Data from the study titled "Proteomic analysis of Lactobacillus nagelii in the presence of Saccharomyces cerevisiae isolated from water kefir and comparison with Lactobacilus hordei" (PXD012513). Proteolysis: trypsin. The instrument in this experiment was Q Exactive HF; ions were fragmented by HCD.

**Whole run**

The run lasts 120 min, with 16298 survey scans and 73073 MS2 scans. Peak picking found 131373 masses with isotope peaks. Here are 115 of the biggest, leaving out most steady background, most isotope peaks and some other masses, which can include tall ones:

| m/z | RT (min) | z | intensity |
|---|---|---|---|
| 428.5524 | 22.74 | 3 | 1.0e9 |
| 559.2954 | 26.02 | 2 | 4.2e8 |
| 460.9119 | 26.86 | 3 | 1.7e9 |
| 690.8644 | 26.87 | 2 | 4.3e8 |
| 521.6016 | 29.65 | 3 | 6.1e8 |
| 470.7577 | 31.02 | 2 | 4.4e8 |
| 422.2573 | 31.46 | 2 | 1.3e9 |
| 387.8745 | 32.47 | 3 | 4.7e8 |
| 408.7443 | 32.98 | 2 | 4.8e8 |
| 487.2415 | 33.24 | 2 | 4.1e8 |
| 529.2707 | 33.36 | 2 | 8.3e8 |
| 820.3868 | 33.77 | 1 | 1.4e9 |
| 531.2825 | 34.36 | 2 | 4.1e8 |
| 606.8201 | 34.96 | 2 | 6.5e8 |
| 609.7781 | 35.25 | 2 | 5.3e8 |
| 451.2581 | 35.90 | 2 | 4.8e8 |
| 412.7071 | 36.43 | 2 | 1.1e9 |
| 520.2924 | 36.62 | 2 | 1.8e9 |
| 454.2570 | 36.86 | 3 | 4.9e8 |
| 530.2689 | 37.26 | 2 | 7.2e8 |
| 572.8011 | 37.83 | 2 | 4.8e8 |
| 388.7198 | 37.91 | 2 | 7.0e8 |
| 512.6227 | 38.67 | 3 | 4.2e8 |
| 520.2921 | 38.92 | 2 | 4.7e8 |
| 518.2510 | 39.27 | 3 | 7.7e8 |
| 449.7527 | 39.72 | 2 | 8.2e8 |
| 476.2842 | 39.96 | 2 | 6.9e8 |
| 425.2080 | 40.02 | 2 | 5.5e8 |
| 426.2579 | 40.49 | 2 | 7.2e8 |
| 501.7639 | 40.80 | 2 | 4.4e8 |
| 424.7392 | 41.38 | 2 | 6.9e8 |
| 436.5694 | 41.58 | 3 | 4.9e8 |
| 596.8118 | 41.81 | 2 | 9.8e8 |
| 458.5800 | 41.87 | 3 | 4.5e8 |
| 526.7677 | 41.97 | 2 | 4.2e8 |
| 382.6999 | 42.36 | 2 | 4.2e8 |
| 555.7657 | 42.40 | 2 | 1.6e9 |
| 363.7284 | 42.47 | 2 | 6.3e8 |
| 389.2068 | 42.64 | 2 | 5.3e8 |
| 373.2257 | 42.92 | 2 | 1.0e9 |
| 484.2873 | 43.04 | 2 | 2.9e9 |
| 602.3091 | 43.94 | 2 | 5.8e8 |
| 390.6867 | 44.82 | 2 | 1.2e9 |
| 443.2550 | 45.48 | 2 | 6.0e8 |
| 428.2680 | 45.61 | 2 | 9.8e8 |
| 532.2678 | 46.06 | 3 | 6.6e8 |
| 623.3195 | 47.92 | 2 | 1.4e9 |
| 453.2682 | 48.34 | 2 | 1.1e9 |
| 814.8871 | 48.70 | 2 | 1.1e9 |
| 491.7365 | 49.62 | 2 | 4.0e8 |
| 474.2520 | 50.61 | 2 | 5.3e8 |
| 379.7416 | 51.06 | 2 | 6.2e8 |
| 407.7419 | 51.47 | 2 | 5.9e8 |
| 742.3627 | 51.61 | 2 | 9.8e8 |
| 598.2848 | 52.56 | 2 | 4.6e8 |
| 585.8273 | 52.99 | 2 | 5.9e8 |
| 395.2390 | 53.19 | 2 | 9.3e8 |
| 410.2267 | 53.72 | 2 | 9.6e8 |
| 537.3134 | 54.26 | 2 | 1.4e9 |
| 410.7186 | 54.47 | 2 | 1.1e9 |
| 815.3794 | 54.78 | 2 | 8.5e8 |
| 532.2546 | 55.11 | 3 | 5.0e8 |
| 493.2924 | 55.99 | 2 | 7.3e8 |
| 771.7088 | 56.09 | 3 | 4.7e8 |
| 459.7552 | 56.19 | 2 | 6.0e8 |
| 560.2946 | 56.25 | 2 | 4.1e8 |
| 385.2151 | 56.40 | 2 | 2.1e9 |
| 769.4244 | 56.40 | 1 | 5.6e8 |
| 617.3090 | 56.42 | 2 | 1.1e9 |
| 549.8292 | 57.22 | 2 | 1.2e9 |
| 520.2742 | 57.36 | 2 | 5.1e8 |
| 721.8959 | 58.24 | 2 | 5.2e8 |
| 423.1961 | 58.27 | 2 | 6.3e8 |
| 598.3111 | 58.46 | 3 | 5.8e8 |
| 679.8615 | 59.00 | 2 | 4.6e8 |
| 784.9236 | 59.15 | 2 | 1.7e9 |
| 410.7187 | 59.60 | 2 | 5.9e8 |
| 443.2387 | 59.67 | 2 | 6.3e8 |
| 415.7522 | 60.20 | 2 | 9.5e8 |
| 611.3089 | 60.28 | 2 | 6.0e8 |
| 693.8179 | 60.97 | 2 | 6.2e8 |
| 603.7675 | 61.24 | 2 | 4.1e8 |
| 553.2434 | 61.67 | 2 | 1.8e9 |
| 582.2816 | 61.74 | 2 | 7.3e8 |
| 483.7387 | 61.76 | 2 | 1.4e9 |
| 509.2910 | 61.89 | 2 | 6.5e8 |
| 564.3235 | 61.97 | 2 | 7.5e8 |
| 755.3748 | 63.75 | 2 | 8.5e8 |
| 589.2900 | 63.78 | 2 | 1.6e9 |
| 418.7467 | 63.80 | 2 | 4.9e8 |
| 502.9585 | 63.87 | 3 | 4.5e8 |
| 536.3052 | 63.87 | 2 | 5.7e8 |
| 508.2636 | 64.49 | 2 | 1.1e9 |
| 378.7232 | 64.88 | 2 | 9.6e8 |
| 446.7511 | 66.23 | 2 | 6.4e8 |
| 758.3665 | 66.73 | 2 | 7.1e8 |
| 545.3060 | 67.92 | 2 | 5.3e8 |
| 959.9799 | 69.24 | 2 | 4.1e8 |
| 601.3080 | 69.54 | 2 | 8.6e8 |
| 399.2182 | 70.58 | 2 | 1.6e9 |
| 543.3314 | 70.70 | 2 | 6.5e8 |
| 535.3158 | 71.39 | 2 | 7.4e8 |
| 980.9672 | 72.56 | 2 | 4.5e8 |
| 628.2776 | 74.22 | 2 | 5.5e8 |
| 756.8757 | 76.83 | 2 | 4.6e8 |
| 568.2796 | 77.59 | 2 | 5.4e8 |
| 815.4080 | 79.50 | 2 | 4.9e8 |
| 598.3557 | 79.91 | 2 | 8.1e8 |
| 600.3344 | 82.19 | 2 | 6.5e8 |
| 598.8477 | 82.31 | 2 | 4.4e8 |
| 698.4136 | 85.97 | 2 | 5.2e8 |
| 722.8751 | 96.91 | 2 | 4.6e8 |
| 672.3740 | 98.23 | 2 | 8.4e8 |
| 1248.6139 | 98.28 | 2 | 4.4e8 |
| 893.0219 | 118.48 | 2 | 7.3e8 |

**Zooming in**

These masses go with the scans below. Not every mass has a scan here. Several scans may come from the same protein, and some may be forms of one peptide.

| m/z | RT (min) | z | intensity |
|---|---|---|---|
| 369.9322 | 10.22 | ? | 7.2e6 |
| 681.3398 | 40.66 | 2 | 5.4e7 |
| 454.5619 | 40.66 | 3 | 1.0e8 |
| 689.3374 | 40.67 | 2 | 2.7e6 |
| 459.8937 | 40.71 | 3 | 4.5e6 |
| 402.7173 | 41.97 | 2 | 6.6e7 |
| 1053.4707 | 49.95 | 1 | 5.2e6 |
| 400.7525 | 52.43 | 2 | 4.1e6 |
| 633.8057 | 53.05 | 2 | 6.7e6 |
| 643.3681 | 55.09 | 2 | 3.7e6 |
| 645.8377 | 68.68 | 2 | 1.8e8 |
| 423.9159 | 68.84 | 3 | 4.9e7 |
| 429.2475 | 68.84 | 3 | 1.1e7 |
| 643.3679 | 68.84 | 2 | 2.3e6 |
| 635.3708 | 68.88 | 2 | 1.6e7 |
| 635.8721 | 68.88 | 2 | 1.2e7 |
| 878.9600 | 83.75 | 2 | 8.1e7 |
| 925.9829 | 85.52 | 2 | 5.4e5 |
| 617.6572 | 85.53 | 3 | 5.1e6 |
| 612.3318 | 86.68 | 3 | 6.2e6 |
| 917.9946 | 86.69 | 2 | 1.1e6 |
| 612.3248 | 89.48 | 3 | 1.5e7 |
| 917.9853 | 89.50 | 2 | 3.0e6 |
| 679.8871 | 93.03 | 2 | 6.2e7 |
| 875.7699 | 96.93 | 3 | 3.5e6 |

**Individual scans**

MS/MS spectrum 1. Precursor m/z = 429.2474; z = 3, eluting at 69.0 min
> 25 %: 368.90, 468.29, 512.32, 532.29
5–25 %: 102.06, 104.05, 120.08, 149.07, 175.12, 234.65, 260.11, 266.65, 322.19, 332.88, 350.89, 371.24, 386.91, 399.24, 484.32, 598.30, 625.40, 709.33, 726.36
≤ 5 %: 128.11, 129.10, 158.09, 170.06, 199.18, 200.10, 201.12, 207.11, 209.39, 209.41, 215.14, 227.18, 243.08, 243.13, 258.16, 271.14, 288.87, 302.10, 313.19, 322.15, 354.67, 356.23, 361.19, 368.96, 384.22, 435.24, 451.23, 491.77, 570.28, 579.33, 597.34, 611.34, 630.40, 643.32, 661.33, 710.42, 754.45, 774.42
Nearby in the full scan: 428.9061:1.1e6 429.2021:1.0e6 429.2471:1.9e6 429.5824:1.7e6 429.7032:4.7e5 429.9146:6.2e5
Top hit: KAGAAILEPIM[+15.9949]R
Certainty: near certain, 99%
Lower-ranked matches: nothing close
Matched peaks: [(512.32, "b6"), (468.29, "y4-64"), (532.29, "y4"), (120.08, "b3-18^2+"), (266.65, "y4^2+"), (104.05, "immonium M"), (625.40, "b7"), (399.24, "b5"), (102.06, "immonium E"), (175.12, "y1"), (234.65, "y4-64^2+"), (371.24, "a5"), (484.32, "a6"), (661.33, "y5"), (597.34, "y5-64"), (322.15, "y2"), (435.24, "y3"), (710.42, "y6-64"), (271.14, "int(AGAA)"), (579.33, "y11^2+"), (774.42, "y6"), (313.19, "int(GAAI)"), (158.09, "y1-17"), (258.16, "y2-64"), (643.32, "y5-18"), (200.10, "int(AGA)"), (754.45, "b8")]

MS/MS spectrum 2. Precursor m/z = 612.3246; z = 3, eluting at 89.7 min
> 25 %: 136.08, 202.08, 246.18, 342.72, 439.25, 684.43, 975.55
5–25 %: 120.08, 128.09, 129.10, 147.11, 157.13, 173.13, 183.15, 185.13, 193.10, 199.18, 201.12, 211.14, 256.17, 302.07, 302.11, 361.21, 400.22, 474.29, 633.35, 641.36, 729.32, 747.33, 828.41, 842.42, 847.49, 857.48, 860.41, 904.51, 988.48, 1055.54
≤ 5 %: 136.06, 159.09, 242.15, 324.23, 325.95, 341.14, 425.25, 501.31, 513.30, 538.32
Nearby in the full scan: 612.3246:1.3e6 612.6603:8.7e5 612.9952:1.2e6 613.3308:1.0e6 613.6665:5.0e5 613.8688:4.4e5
Top hit: ESMKN[+0.9840]GVLAGYPLIDVK
Certainty: very likely, 90%
Lower-ranked matches: nothing close
Matched peaks: [(136.08, "immonium Y"), (684.43, "y6"), (439.25, "int(PLID)"), (246.18, "y2"), (342.72, "y6^2+"), (975.55, "y9"), (904.51, "y8"), (988.48, "b10"), (211.14, "int(PL)"), (129.10, "y1-18"), (747.33, "b7"), (400.22, "int(KN[+0.9840]GV)"), (474.29, "y4"), (183.15, "int(PL-28)"), (860.41, "b8"), (847.49, "y7"), (147.11, "y1"), (157.13, "int(LA-28)"), (729.32, "b7-18"), (185.13, "int(LA)"), (361.21, "y3"), (538.32, "int(PLIDV)"), (324.23, "int(PLI)"), (242.15, "int(LAG)")]

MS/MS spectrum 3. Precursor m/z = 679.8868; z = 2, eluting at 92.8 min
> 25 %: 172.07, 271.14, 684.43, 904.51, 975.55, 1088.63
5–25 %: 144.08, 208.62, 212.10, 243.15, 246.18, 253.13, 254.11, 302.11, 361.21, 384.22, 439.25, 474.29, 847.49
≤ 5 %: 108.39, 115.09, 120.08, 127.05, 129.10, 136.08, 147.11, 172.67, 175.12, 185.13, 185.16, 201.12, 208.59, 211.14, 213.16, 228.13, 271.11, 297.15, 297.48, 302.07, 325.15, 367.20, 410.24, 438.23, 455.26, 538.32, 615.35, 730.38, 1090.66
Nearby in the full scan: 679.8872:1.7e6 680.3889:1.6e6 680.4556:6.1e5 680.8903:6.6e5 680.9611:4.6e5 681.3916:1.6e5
Compared with scan 2, this peptide measures about 476.19 Da lighter. Shared peaks include that scan's y1, y2, y3, y4, y6, y7, y8 and y9. Moved by the same mass: scan 2's b7 to 271.14 (b3 here), b8 to 384.22 (b4 here).
Top hit: NGVLAGYPLIDVK
Certainty: near certain, 99%
Lower-ranked matches: nothing close
Matched peaks: [(271.14, "b3"), (1088.63, "y10"), (172.07, "b2"), (975.55, "y9"), (684.43, "y6"), (904.51, "y8"), (439.25, "int(PLID)"), (243.15, "a3"), (361.21, "y3"), (254.11, "b3-17"), (246.18, "y2"), (474.29, "y4"), (144.08, "a2"), (847.49, "y7"), (384.22, "b4"), (253.13, "b3-18"), (129.10, "y1-18"), (147.11, "y1"), (538.32, "int(PLIDV)"), (367.20, "b4-17"), (438.23, "b5-17"), (455.26, "b5"), (185.16, "int(VL-28)"), (185.13, "int(LA)"), (136.08, "immonium Y"), (213.16, "int(VL)"), (211.14, "int(PL)")]

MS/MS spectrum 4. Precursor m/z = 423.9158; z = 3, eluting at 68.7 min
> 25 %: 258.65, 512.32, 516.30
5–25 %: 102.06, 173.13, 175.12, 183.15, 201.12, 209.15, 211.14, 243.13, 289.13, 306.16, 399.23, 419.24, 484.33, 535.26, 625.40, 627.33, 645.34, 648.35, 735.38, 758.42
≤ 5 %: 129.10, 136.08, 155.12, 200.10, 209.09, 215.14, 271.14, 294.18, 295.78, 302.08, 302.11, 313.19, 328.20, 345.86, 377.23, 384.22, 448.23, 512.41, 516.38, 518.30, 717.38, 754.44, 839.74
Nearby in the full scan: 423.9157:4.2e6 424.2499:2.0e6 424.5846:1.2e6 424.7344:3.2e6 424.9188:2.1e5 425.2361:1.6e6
Compared with scan 1, the neutral mass is about 15.99 Da lighter. Recurring here: scan 1's b5, b6, b7, b8 and y1. Shifted by that mass, divided by the ion's charge: scan 1's y2 to 306.16, y3 to 419.24, y4 to 516.30, y4^2+ to 258.65, y5 to 645.34.
Top hit: KAGAAILEPIMR
Certainty: near certain, 99%
Lower-ranked matches: nothing close
Matched peaks: [(516.30, "y4"), (512.32, "b6"), (258.65, "y4^2+"), (625.40, "b7"), (399.23, "b5"), (102.06, "immonium E"), (645.34, "y5"), (306.16, "y2"), (175.12, "y1"), (419.24, "y3"), (484.33, "a6"), (627.33, "y5-18"), (183.15, "int(PI-28)"), (758.42, "y6"), (243.13, "int(LE)"), (289.13, "y2-17"), (211.14, "int(PI)"), (313.19, "int(GAAI)"), (271.14, "int(AGAA)"), (754.44, "b8"), (215.14, "int(LE-28)"), (200.10, "int(AGA)"), (328.20, "b4")]

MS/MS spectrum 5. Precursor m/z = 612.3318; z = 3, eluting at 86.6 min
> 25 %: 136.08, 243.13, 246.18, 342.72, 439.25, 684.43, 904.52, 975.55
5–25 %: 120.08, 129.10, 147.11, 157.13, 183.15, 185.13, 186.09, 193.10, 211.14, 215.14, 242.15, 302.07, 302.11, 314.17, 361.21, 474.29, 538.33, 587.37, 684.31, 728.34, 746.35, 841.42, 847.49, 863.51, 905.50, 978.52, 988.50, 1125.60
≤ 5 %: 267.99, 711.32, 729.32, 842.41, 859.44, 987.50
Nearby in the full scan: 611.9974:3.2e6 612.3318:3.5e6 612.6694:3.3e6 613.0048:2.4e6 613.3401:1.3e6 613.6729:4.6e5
Top hit: ESMKNGVLAGYPLIDVK isolated at M+1
Certainty: near certain, 99%
Lower-ranked matches: nothing close
Matched peaks: [(684.43, "y6"), (136.08, "immonium Y"), (439.25, "int(PLID)"), (904.52, "y8"), (246.18, "y2"), (342.72, "y6^2+"), (975.55, "y9"), (746.35, "b7"), (129.10, "y1-18"), (147.11, "y1"), (157.13, "int(LA-28)"), (847.49, "y7"), (361.21, "y3"), (211.14, "int(PL)"), (728.34, "b7-18"), (474.29, "y4"), (587.37, "y5"), (538.33, "int(PLIDV)"), (183.15, "int(PL-28)"), (988.50, "b10 iso1"), (185.13, "int(LA)"), (841.42, "b8-18"), (242.15, "int(LAG)"), (729.32, "b7-17"), (859.44, "b8"), (987.50, "b10"), (842.41, "b8-17")]

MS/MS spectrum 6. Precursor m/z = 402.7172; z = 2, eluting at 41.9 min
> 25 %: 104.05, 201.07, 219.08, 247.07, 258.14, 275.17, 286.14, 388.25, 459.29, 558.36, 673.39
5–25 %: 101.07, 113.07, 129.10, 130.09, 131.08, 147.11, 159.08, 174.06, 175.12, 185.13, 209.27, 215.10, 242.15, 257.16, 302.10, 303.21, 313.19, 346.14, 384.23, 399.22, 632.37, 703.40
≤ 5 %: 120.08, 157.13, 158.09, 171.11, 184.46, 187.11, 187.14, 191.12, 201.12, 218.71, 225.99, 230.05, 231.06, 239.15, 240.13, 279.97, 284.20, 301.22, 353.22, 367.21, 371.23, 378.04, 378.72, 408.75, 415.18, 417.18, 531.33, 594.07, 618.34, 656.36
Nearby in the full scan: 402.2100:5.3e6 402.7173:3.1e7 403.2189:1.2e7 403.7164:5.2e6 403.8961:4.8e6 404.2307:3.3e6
Top hit: MDVALQK
Certainty: near certain, 99%
Lower-ranked matches: nothing close
Matched peaks: [(673.39, "y6"), (104.05, "immonium M"), (247.07, "b2"), (558.36, "y5"), (459.29, "y4"), (286.14, "int(DVA)"), (275.17, "y2"), (219.08, "a2"), (258.14, "y2-17"), (388.25, "y3"), (129.10, "y1-18"), (257.16, "y2-18"), (147.11, "y1"), (242.15, "int(LQ)"), (399.22, "int(DVAL)"), (215.10, "int(DV)"), (101.07, "immonium Q"), (185.13, "int(AL)"), (130.09, "y1-17"), (346.14, "b3"), (313.19, "int(ALQ)"), (371.23, "y3-17"), (187.11, "int(DV-28)"), (157.13, "int(AL-28)"), (171.11, "int(VA)"), (417.18, "b4"), (656.36, "y6-17"), (284.20, "int(VAL)")]

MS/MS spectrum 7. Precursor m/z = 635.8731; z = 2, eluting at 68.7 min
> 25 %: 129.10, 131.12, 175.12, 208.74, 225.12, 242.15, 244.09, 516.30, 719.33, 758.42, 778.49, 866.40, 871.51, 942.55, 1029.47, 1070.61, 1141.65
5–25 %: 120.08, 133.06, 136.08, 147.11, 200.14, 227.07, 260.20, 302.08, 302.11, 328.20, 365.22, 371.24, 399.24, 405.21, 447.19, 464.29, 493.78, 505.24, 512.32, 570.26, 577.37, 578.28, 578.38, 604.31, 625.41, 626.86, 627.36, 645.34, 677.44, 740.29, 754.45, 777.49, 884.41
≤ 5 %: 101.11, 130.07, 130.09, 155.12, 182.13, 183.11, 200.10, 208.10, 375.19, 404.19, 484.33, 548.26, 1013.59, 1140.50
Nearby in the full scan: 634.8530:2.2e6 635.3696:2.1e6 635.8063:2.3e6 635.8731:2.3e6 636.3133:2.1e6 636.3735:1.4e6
Top hit: KAGAAILEPIMR isolated at M+1
Certainty: near certain, 99%
Lower-ranked matches: nothing close
Matched peaks: [(758.42, "y6"), (1070.61, "y10"), (516.30, "y4"), (1141.65, "y11"), (942.55, "y8"), (175.12, "y1"), (871.51, "y7"), (512.32, "b6"), (645.34, "y5"), (399.24, "b5"), (328.20, "b4"), (200.14, "b2"), (627.36, "prec-17^2+ iso1"), (625.41, "b7"), (371.24, "a5"), (754.45, "b8"), (626.86, "prec-17^2+"), (484.33, "a6"), (200.10, "int(AGA)"), (1013.59, "y9"), (101.11, "a1"), (182.13, "b2-18"), (183.11, "b2-17")]

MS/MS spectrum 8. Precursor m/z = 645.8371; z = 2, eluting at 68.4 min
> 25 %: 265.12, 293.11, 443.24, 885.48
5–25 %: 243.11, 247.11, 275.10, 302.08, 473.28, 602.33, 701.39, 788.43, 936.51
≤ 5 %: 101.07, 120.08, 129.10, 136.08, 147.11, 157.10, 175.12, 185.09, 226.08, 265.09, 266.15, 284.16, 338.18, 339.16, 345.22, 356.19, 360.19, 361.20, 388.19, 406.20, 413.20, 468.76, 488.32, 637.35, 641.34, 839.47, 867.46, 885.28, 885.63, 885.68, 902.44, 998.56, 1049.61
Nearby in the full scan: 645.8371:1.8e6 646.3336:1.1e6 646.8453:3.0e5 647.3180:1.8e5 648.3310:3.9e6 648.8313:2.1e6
Top hit: EYIPSVEQGLR
Certainty: near certain, 99%
Lower-ranked matches: nothing close
Matched peaks: [(885.48, "y8"), (293.11, "b2"), (443.24, "y8^2+"), (265.12, "a2"), (788.43, "y7"), (275.10, "b2-18"), (602.33, "y5"), (473.28, "y4"), (701.39, "y6"), (175.12, "y1"), (185.09, "int(PS)"), (136.08, "immonium Y"), (998.56, "y9"), (157.10, "int(PS-28)"), (266.15, "int(PSV-18)"), (345.22, "y3"), (406.20, "b3"), (388.19, "b3-18"), (284.16, "int(PSV)"), (101.07, "immonium Q"), (867.46, "y8-18"), (413.20, "int(PSVE)")]

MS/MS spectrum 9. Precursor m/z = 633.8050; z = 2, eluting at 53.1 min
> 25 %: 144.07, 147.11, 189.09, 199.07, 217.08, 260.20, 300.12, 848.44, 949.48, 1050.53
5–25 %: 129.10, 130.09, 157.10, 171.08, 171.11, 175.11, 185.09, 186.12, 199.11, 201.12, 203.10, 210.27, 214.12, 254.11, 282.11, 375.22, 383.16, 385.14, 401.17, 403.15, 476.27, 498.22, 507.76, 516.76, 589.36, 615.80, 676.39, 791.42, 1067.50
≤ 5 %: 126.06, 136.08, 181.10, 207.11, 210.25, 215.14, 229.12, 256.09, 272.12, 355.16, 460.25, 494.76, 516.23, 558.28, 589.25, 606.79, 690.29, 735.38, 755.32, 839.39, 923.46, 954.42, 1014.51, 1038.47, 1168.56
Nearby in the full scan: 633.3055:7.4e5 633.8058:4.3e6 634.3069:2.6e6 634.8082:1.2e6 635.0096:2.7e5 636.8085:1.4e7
Top hit: DTTTGDSLTDIK
Certainty: near certain, 99%
Lower-ranked matches: nothing close
Matched peaks: [(848.44, "y8"), (949.48, "y9"), (300.12, "b3-18"), (260.20, "y2"), (189.09, "a2"), (1050.53, "y10"), (217.08, "b2"), (199.07, "b2-18"), (147.11, "y1"), (401.17, "b4-18"), (201.12, "int(SL)"), (676.39, "y6"), (185.09, "int(TT-18)"), (476.27, "y4"), (129.10, "y1-18"), (130.09, "y1-17"), (203.10, "int(TT)"), (516.76, "y10-18^2+"), (375.22, "y3"), (589.36, "y5"), (229.12, "int(DI)"), (215.14, "int(LT)")]

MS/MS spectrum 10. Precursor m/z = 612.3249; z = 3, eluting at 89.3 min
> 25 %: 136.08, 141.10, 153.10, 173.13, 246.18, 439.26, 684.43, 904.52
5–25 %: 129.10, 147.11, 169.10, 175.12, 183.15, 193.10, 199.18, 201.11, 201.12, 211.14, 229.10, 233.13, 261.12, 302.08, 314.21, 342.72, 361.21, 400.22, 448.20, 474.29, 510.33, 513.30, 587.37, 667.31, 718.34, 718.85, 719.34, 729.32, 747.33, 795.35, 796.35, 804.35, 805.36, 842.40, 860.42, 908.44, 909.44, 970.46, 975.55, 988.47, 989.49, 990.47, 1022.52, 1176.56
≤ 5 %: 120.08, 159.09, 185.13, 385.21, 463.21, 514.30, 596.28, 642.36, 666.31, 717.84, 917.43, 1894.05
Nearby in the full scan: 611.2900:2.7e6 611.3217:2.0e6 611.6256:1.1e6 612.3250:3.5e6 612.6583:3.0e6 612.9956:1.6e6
Same precursor as scan 2 and at about the same time. The peaks in common include scan 2's y1, y2, y3, y4, y6, y6^2+, y8 and y9.
Top hit: ESMKN[+0.9840]GVLAGYPLIDVK
Certainty: very likely, 90%
Lower-ranked matches: nothing close
Matched peaks: [(136.08, "immonium Y"), (684.43, "y6"), (439.26, "int(PLID)"), (904.52, "y8"), (246.18, "y2"), (747.33, "b7"), (342.72, "y6^2+"), (988.47, "b10"), (719.34, "a7"), (975.55, "y9"), (129.10, "y1-18"), (729.32, "b7-18"), (361.21, "y3"), (261.12, "int(YP)"), (860.42, "b8"), (474.29, "y4"), (233.13, "int(YP-28)"), (400.22, "int(KN[+0.9840]GV)"), (970.46, "b10-18"), (147.11, "y1"), (842.40, "b8-18"), (211.14, "int(PL)"), (587.37, "y5"), (183.15, "int(PL-28)"), (185.13, "int(LA)"), (385.21, "int(N[+0.9840]GVL)")]

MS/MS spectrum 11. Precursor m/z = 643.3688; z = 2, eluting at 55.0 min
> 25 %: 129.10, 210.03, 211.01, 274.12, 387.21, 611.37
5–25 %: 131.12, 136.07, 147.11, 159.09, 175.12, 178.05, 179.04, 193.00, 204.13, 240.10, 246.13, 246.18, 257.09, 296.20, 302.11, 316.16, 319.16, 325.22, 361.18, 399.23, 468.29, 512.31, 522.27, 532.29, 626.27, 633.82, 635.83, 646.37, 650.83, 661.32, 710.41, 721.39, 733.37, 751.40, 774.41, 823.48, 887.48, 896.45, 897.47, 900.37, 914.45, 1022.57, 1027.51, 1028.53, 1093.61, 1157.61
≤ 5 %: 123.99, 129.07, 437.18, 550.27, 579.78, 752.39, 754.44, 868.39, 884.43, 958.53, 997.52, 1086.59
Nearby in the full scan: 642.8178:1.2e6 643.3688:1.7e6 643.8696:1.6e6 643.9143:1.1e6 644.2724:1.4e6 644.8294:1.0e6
Same neutral mass as scan 1, at another charge, but 14 min earlier. The peaks in common include scan 1's b5, b6, b8, y1, y4, y5 and y6.
Top hit: KAGAAILEPIM[+15.9949]R
Certainty: very likely, 90%
Lower-ranked matches: nothing close
Matched peaks: [(175.12, "y1"), (774.41, "y6"), (532.29, "y4"), (1157.61, "y11"), (512.31, "b6"), (887.48, "y7"), (661.32, "y5"), (710.41, "y6-64"), (399.23, "b5"), (468.29, "y4-64"), (958.53, "y8"), (1086.59, "y10"), (754.44, "b8")]

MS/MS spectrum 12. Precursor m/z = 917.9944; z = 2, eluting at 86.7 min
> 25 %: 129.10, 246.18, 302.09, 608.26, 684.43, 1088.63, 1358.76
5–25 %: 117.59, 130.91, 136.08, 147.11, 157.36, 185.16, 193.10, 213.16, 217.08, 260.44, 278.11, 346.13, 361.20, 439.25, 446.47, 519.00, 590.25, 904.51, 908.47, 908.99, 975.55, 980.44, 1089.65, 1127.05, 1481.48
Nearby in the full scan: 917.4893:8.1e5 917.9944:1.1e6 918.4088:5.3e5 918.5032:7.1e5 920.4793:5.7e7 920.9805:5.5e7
Top hit: ESMKNGVLAGYPLIDVK isolated at M+1
Certainty: near certain, 99%
Lower-ranked matches: nothing close
Matched peaks: [(129.10, "y1-18"), (684.43, "y6"), (246.18, "y2"), (1088.63, "y10"), (1358.76, "y13"), (439.25, "int(PLID)"), (904.51, "y8"), (185.16, "int(VL-28)"), (136.08, "immonium Y"), (147.11, "y1"), (975.55, "y9"), (213.16, "int(VL)"), (361.20, "y3"), (217.08, "b2"), (590.25, "b5")]

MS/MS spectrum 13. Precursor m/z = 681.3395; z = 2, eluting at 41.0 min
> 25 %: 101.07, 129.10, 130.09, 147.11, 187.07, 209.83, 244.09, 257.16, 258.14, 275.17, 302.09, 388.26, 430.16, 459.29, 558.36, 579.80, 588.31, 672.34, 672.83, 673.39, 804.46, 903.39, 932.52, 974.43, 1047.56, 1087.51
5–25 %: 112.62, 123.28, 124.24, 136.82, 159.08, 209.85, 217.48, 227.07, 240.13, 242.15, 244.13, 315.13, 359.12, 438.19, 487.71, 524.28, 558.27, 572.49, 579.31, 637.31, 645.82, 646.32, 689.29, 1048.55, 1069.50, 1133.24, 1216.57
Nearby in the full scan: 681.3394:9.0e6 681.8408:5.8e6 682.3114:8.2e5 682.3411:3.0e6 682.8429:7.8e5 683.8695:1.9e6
Against scan 6, this peptide measures about 557.24 Da heavier. The peaks in common include scan 6's y1, y2, y3, y4, y5 and y6. Shifted by that mass: that scan's b3 to 903.39 (b8 here), b4 to 974.43 (b9 here).
Top hit: ADQDKMDVALQK
Certainty: near certain, 99%
Lower-ranked matches: nothing close
Matched peaks: [(147.11, "y1"), (275.17, "y2"), (258.14, "y2-17"), (974.43, "b9"), (129.10, "y1-18"), (579.80, "y10-17^2+"), (101.07, "immonium Q"), (1087.51, "b10"), (558.36, "y5"), (430.16, "b4"), (257.16, "y2-18"), (388.26, "y3"), (459.29, "y4"), (673.39, "y6"), (130.09, "y1-17"), (1047.56, "y9"), (932.52, "y8"), (588.31, "y10^2+"), (187.07, "b2"), (903.39, "b8"), (244.09, "int(DQ)"), (672.83, "prec-17^2+"), (672.34, "prec-18^2+"), (242.15, "int(LQ)"), (315.13, "b3"), (579.31, "y10-18^2+"), (689.29, "b6"), (487.71, "b9^2+"), (646.32, "y11^2+ iso1"), (359.12, "int(DQD)"), (637.31, "y11-17^2+"), (645.82, "y11^2+"), (524.28, "y9^2+"), (1069.50, "b10-18"), (244.13, "int(DK)"), (159.08, "a2")]

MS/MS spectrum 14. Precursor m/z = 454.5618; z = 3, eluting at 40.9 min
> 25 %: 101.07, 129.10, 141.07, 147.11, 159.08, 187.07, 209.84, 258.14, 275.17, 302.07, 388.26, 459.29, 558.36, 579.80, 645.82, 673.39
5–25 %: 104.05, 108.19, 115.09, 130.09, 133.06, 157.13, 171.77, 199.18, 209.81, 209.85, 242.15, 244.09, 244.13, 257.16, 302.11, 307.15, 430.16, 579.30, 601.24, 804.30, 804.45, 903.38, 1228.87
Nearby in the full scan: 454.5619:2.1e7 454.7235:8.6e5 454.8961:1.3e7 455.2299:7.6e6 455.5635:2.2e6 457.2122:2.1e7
The same neutral mass as scan 13, in a different charge state and at about the same time. Shared peaks include scan 13's b8, y1, y2, y3, y4, y5, y6 and y11^2+.
Top hit: ADQDKMDVALQK
Certainty: near certain, 99%
Lower-ranked matches: nothing close
Matched peaks: [(459.29, "y4"), (129.10, "y1-18"), (187.07, "b2"), (159.08, "a2"), (258.14, "y2-17"), (388.26, "y3"), (147.11, "y1"), (673.39, "y6"), (579.80, "y10-17^2+"), (275.17, "y2"), (101.07, "immonium Q"), (558.36, "y5"), (645.82, "y11^2+"), (244.09, "int(DQ)"), (130.09, "y1-17"), (579.30, "y10-18^2+"), (903.38, "b8"), (257.16, "y2-18"), (430.16, "b4"), (244.13, "int(DK)"), (104.05, "immonium M")]

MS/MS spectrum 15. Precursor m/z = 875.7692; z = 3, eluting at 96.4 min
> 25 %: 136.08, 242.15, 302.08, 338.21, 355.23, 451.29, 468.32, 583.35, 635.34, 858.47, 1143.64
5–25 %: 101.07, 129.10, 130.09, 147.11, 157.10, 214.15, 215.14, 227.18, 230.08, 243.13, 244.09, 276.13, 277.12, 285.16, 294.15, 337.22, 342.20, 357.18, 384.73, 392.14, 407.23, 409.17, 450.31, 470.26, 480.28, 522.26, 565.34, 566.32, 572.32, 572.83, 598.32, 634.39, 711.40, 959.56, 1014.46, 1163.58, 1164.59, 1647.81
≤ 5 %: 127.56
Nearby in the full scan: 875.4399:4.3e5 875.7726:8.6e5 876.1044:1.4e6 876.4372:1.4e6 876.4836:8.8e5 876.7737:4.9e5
Top hit: GVQM[+15.9949]M[+15.9949]LDAVNDYLPSPLDVKPYK
Certainty: very likely, 90%
Lower-ranked matches: nothing close
Matched peaks: [(1143.64, "y10"), (136.08, "immonium Y"), (407.23, "y3"), (572.83, "y10^2+ iso1"), (129.10, "a2"), (572.32, "y10^2+"), (101.07, "immonium Q"), (157.10, "b2"), (285.16, "b3"), (634.39, "y5"), (959.56, "y8"), (480.28, "y8^2+"), (130.09, "y1-17"), (147.11, "y1")]

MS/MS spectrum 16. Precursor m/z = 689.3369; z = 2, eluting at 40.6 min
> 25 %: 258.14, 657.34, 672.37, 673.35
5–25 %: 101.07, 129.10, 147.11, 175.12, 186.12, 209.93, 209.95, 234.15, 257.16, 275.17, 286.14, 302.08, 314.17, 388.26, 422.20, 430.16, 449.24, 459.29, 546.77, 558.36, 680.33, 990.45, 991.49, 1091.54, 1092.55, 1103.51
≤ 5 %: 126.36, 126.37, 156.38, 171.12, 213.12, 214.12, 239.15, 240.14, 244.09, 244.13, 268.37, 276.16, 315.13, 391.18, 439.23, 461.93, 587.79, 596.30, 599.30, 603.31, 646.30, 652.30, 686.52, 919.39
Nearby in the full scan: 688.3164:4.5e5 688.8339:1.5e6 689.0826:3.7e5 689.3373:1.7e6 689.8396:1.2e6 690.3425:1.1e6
Against scan 13, the neutral mass is about 15.99 Da heavier. Recurring here: that scan's b3, b4, y1, y2, y3, y4 and y5. Moved by the same mass, divided by the ion's charge: scan 13's b8 to 919.39, b10 to 1103.51, y10^2+ to 596.30.
Top hit: ADQDKM[+15.9949]DVALQK
Certainty: near certain, 99%
Lower-ranked matches: nothing close
Matched peaks: [(258.14, "y2-17"), (657.34, "prec-64^2+"), (129.10, "y1-18"), (147.11, "y1"), (275.17, "y2"), (101.07, "immonium Q"), (680.33, "prec-18^2+"), (558.36, "y5"), (388.26, "y3"), (257.16, "y2-18"), (459.29, "y4"), (286.14, "int(DVA)"), (1103.51, "b10"), (430.16, "b4"), (596.30, "y10^2+"), (587.79, "y10-17^2+"), (315.13, "b3"), (919.39, "b8")]

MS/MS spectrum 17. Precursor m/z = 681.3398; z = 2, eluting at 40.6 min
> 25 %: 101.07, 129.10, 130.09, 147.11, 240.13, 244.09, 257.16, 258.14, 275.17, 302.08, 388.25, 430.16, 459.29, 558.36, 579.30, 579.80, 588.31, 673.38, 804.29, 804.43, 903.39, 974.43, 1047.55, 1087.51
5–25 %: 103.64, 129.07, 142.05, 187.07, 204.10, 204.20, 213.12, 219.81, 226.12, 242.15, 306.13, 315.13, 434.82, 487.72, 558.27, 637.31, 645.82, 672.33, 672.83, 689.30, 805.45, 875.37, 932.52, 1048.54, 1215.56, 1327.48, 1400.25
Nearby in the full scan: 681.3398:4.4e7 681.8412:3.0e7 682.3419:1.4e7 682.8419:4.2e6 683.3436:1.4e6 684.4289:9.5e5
Same precursor as scan 13 and at about the same time. The peaks in common include scan 13's y3, y4, y5, y6, y8, y9, y10^2+ and y11^2+.
Top hit: ADQDKMDVALQK
Certainty: near certain, 99%
Lower-ranked matches: nothing close
Matched peaks: [(258.14, "y2-17"), (147.11, "y1"), (275.17, "y2"), (129.10, "y1-18"), (579.80, "y10-17^2+"), (804.43, "y7"), (101.07, "immonium Q"), (974.43, "b9"), (257.16, "y2-18"), (1087.51, "b10"), (388.25, "y3"), (1047.55, "y9"), (588.31, "y10^2+"), (130.09, "y1-17"), (673.38, "y6"), (558.36, "y5"), (579.30, "y10-18^2+"), (903.39, "b8"), (430.16, "b4"), (459.29, "y4"), (244.09, "int(DQ)"), (932.52, "y8"), (187.07, "b2"), (645.82, "y11^2+"), (242.15, "int(LQ)"), (672.83, "prec-17^2+"), (315.13, "b3"), (1215.56, "b11"), (672.33, "prec-18^2+"), (689.30, "b6"), (637.31, "y11-17^2+"), (487.72, "b9^2+")]

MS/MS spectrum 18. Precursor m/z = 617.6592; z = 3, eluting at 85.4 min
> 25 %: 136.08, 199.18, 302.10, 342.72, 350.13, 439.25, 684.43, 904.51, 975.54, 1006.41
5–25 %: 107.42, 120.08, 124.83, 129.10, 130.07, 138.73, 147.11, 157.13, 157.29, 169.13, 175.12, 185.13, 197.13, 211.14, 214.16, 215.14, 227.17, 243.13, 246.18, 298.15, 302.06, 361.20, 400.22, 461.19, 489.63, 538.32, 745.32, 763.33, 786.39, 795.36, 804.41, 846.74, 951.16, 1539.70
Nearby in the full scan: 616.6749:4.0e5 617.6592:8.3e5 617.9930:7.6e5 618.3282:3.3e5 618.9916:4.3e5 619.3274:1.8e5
Against scan 10, the neutral mass is about 16.00 Da heavier. Recurring here: that scan's y1, y2, y3, y6, y6^2+, y8 and y9. Moved by the same mass: scan 10's b7 to 763.33.
Top hit: ESM[+15.9949]KN[+0.9840]GVLAGYPLIDVK
Certainty: very likely, 90%
Lower-ranked matches: nothing close
Matched peaks: [(136.08, "immonium Y"), (684.43, "y6"), (199.18, "int(LI-28)"), (439.25, "int(PLID)"), (342.72, "y6^2+"), (904.51, "y8"), (975.54, "y9"), (246.18, "y2"), (400.22, "int(KN[+0.9840]GV)"), (129.10, "y1-18"), (211.14, "int(PL)"), (361.20, "y3"), (147.11, "y1"), (745.32, "b7-18"), (763.33, "b7"), (185.13, "int(LA)"), (227.17, "int(LI)"), (157.13, "int(LA-28)")]

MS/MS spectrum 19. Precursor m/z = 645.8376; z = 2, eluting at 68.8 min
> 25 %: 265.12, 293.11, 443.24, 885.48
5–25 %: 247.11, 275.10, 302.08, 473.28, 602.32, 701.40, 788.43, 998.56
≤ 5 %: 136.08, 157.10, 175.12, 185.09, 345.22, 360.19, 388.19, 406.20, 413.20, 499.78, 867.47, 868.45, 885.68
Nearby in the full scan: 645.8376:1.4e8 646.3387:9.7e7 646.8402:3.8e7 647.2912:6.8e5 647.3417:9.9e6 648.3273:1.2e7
Same precursor as scan 8 and at about the same time. The peaks in common include that scan's y3, y4, y5, y6, y7, y8, y8^2+ and y9.
Top hit: EYIPSVEQGLR
Certainty: near certain, 99%
Lower-ranked matches: nothing close
Matched peaks: [(885.48, "y8"), (293.11, "b2"), (265.12, "a2"), (443.24, "y8^2+"), (788.43, "y7"), (275.10, "b2-18"), (701.40, "y6"), (602.32, "y5"), (998.56, "y9"), (473.28, "y4"), (185.09, "int(PS)"), (406.20, "b3"), (175.12, "y1"), (136.08, "immonium Y"), (388.19, "b3-18"), (499.78, "y9^2+"), (345.22, "y3"), (868.45, "y8-17"), (867.47, "y8-18"), (157.10, "int(PS-28)")]

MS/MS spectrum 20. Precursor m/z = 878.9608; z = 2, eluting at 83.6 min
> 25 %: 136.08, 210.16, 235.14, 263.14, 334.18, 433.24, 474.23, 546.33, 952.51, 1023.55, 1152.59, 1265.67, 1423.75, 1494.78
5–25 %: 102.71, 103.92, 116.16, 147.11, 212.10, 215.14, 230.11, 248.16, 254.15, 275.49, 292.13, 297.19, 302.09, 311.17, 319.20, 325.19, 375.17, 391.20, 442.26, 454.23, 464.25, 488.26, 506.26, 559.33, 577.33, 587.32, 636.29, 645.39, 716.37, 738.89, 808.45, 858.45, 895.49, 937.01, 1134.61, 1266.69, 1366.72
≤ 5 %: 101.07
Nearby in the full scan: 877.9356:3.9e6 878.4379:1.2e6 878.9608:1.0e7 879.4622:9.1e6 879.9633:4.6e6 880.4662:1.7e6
Top hit: VYAGTLEAGSYVLNATK
Certainty: near certain, 99%
Lower-ranked matches: nothing close
Matched peaks: [(1152.59, "y11"), (1023.55, "y10"), (952.51, "y9"), (235.14, "a2"), (263.14, "b2"), (1265.67, "y12"), (136.08, "immonium Y"), (1423.75, "y14"), (474.23, "b5-18"), (546.33, "y5"), (1494.78, "y15"), (433.24, "y4"), (334.18, "b3"), (587.32, "b6-18"), (319.20, "y3"), (895.49, "y8"), (248.16, "y2"), (808.45, "y7"), (147.11, "y1"), (230.11, "int(AGT)"), (215.14, "int(TL)"), (645.39, "y6"), (1366.72, "y13"), (391.20, "b4"), (716.37, "b7-18"), (738.89, "y15-18^2+"), (292.13, "int(YAG)"), (212.10, "int(AGT-18)")]

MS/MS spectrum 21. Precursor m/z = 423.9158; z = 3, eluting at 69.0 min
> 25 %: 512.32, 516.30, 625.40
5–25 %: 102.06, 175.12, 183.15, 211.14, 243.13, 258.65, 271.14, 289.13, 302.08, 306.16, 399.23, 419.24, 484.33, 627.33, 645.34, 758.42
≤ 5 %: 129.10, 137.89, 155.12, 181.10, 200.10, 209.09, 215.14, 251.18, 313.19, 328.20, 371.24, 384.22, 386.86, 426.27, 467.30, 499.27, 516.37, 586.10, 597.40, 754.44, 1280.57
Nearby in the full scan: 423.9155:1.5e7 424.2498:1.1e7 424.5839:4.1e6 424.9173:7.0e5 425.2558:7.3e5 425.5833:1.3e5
The same precursor as scan 4 and at about the same time. Recurring here: scan 4's b8, y1, y2, y3, y4, y4^2+, y5 and y6.
Top hit: KAGAAILEPIMR
Certainty: near certain, 99%
Lower-ranked matches: nothing close
Matched peaks: [(516.30, "y4"), (512.32, "b6"), (625.40, "b7"), (258.65, "y4^2+"), (399.23, "b5"), (306.16, "y2"), (645.34, "y5"), (102.06, "immonium E"), (175.12, "y1"), (419.24, "y3"), (484.33, "a6"), (627.33, "y5-18"), (758.42, "y6"), (183.15, "int(PI-28)"), (243.13, "int(LE)"), (211.14, "int(PI)"), (271.14, "int(AGAA)"), (289.13, "y2-17"), (499.27, "y4-17"), (215.14, "int(LE-28)"), (754.44, "b8"), (597.40, "a7"), (200.10, "int(AGA)"), (328.20, "b4"), (371.24, "a5")]

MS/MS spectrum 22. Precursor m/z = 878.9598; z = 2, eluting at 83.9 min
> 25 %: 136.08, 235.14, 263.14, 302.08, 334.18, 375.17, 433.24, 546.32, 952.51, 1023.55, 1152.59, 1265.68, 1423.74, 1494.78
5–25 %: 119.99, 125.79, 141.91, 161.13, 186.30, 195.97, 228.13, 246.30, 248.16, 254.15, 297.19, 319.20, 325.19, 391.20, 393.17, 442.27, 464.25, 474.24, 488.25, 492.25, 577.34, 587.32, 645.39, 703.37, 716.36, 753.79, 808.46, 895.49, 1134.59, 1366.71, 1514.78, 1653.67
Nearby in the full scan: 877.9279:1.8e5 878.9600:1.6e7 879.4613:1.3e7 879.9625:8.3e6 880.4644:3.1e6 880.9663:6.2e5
Same precursor as scan 20 and at about the same time. The peaks in common include that scan's y8, y9, y10, y11, y12, y13, y14 and y15.
Top hit: VYAGTLEAGSYVLNATK
Certainty: near certain, 99%
Lower-ranked matches: nothing close
Matched peaks: [(1023.55, "y10"), (1152.59, "y11"), (235.14, "a2"), (952.51, "y9"), (263.14, "b2"), (1265.68, "y12"), (433.24, "y4"), (136.08, "immonium Y"), (1494.78, "y15"), (546.32, "y5"), (1423.74, "y14"), (334.18, "b3"), (248.16, "y2"), (474.24, "b5-18"), (645.39, "y6"), (587.32, "b6-18"), (895.49, "y8"), (1134.59, "y11-18"), (1366.71, "y13"), (319.20, "y3"), (464.25, "a5"), (492.25, "b5"), (716.36, "b7-18"), (703.37, "y14-18^2+"), (808.46, "y7"), (391.20, "b4")]

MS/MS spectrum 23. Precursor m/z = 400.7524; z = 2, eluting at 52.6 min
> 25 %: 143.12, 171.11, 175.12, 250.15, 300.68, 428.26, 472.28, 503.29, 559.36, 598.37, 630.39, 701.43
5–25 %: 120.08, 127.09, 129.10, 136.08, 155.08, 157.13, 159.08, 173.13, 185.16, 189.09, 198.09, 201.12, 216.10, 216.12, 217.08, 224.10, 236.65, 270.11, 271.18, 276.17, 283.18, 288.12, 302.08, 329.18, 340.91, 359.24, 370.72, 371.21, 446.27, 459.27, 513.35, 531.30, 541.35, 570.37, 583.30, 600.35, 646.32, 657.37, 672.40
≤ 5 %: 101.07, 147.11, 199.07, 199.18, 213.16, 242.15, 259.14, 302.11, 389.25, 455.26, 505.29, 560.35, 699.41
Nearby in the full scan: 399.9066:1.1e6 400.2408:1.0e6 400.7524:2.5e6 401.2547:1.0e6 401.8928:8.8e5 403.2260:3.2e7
Top hit: VAASLALR
Certainty: near certain, 99%
Lower-ranked matches: nothing close
Matched peaks: [(630.39, "y6"), (143.12, "a2"), (171.11, "b2"), (701.43, "y7"), (559.36, "y5"), (175.12, "y1"), (541.35, "y5-18"), (359.24, "y3"), (329.18, "b4"), (271.18, "y2-17"), (242.15, "b3")]
Apparently also in the isolation window: RLSALGPGGLTR (3+, m/z 399.91): y2 276.17, y3 389.25, b4 428.26, y4 446.27, y5 503.29, b6 598.37, y6 600.35

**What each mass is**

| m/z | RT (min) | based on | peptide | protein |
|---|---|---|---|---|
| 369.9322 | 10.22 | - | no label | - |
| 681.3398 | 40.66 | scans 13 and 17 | ADQDKMDVALQK | fusA |
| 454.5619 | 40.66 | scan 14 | ADQDKMDVALQK | fusA |
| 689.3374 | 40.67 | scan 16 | ADQDKM[+15.9949]DVALQK | fusA |
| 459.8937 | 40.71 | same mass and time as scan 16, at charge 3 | ADQDKM[+15.9949]DVALQK | fusA |
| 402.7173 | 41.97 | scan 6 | MDVALQK | fusA |
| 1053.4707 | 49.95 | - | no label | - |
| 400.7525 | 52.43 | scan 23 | VAASLALR | fusA |
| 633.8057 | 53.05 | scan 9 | DTTTGDSLTDIK | fusA |
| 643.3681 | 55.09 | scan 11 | KAGAAILEPIM[+15.9949]R | fusA |
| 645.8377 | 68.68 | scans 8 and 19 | EYIPSVEQGLR | fusA |
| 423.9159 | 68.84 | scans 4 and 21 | KAGAAILEPIMR | fusA |
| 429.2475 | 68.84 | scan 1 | KAGAAILEPIM[+15.9949]R | fusA |
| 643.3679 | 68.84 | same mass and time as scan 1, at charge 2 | KAGAAILEPIM[+15.9949]R | fusA |
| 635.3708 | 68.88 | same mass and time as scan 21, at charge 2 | KAGAAILEPIMR | fusA |
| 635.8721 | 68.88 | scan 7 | KAGAAILEPIMR isolated at M+1 | fusA |
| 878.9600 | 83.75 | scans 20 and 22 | VYAGTLEAGSYVLNATK | fusA |
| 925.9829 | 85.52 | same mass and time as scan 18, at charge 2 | ESM[+15.9949]KN[+0.9840]GVLAGYPLIDVK | fusA |
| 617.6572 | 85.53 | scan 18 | ESM[+15.9949]KN[+0.9840]GVLAGYPLIDVK | fusA |
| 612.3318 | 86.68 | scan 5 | ESMKNGVLAGYPLIDVK isolated at M+1 | fusA |
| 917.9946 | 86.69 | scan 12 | ESMKNGVLAGYPLIDVK isolated at M+1 | fusA |
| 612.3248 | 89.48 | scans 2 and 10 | ESMKN[+0.9840]GVLAGYPLIDVK | fusA |
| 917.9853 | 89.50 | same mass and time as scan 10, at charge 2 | ESMKN[+0.9840]GVLAGYPLIDVK | fusA |
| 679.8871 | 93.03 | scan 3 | NGVLAGYPLIDVK | fusA |
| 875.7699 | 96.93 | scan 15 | GVQM[+15.9949]M[+15.9949]LDAVNDYLPSPLDVKPYK | fusA |

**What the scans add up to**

- Scans 1, 2, 3, 4, 5, 6, 7, 8, 9, 10, 11, 12, 13, 14, 15, 16, 17, 18, 19, 20, 21, 22 and 23: 10 peptides of Elongation factor G (fusA, A0A3Q8C8L0, Liquorilactobacillus hordei). These scans cover residues 269-291, 332-348, 384-395, 420-431, 538-565, 585-592 and 597-608 of its 697 residues.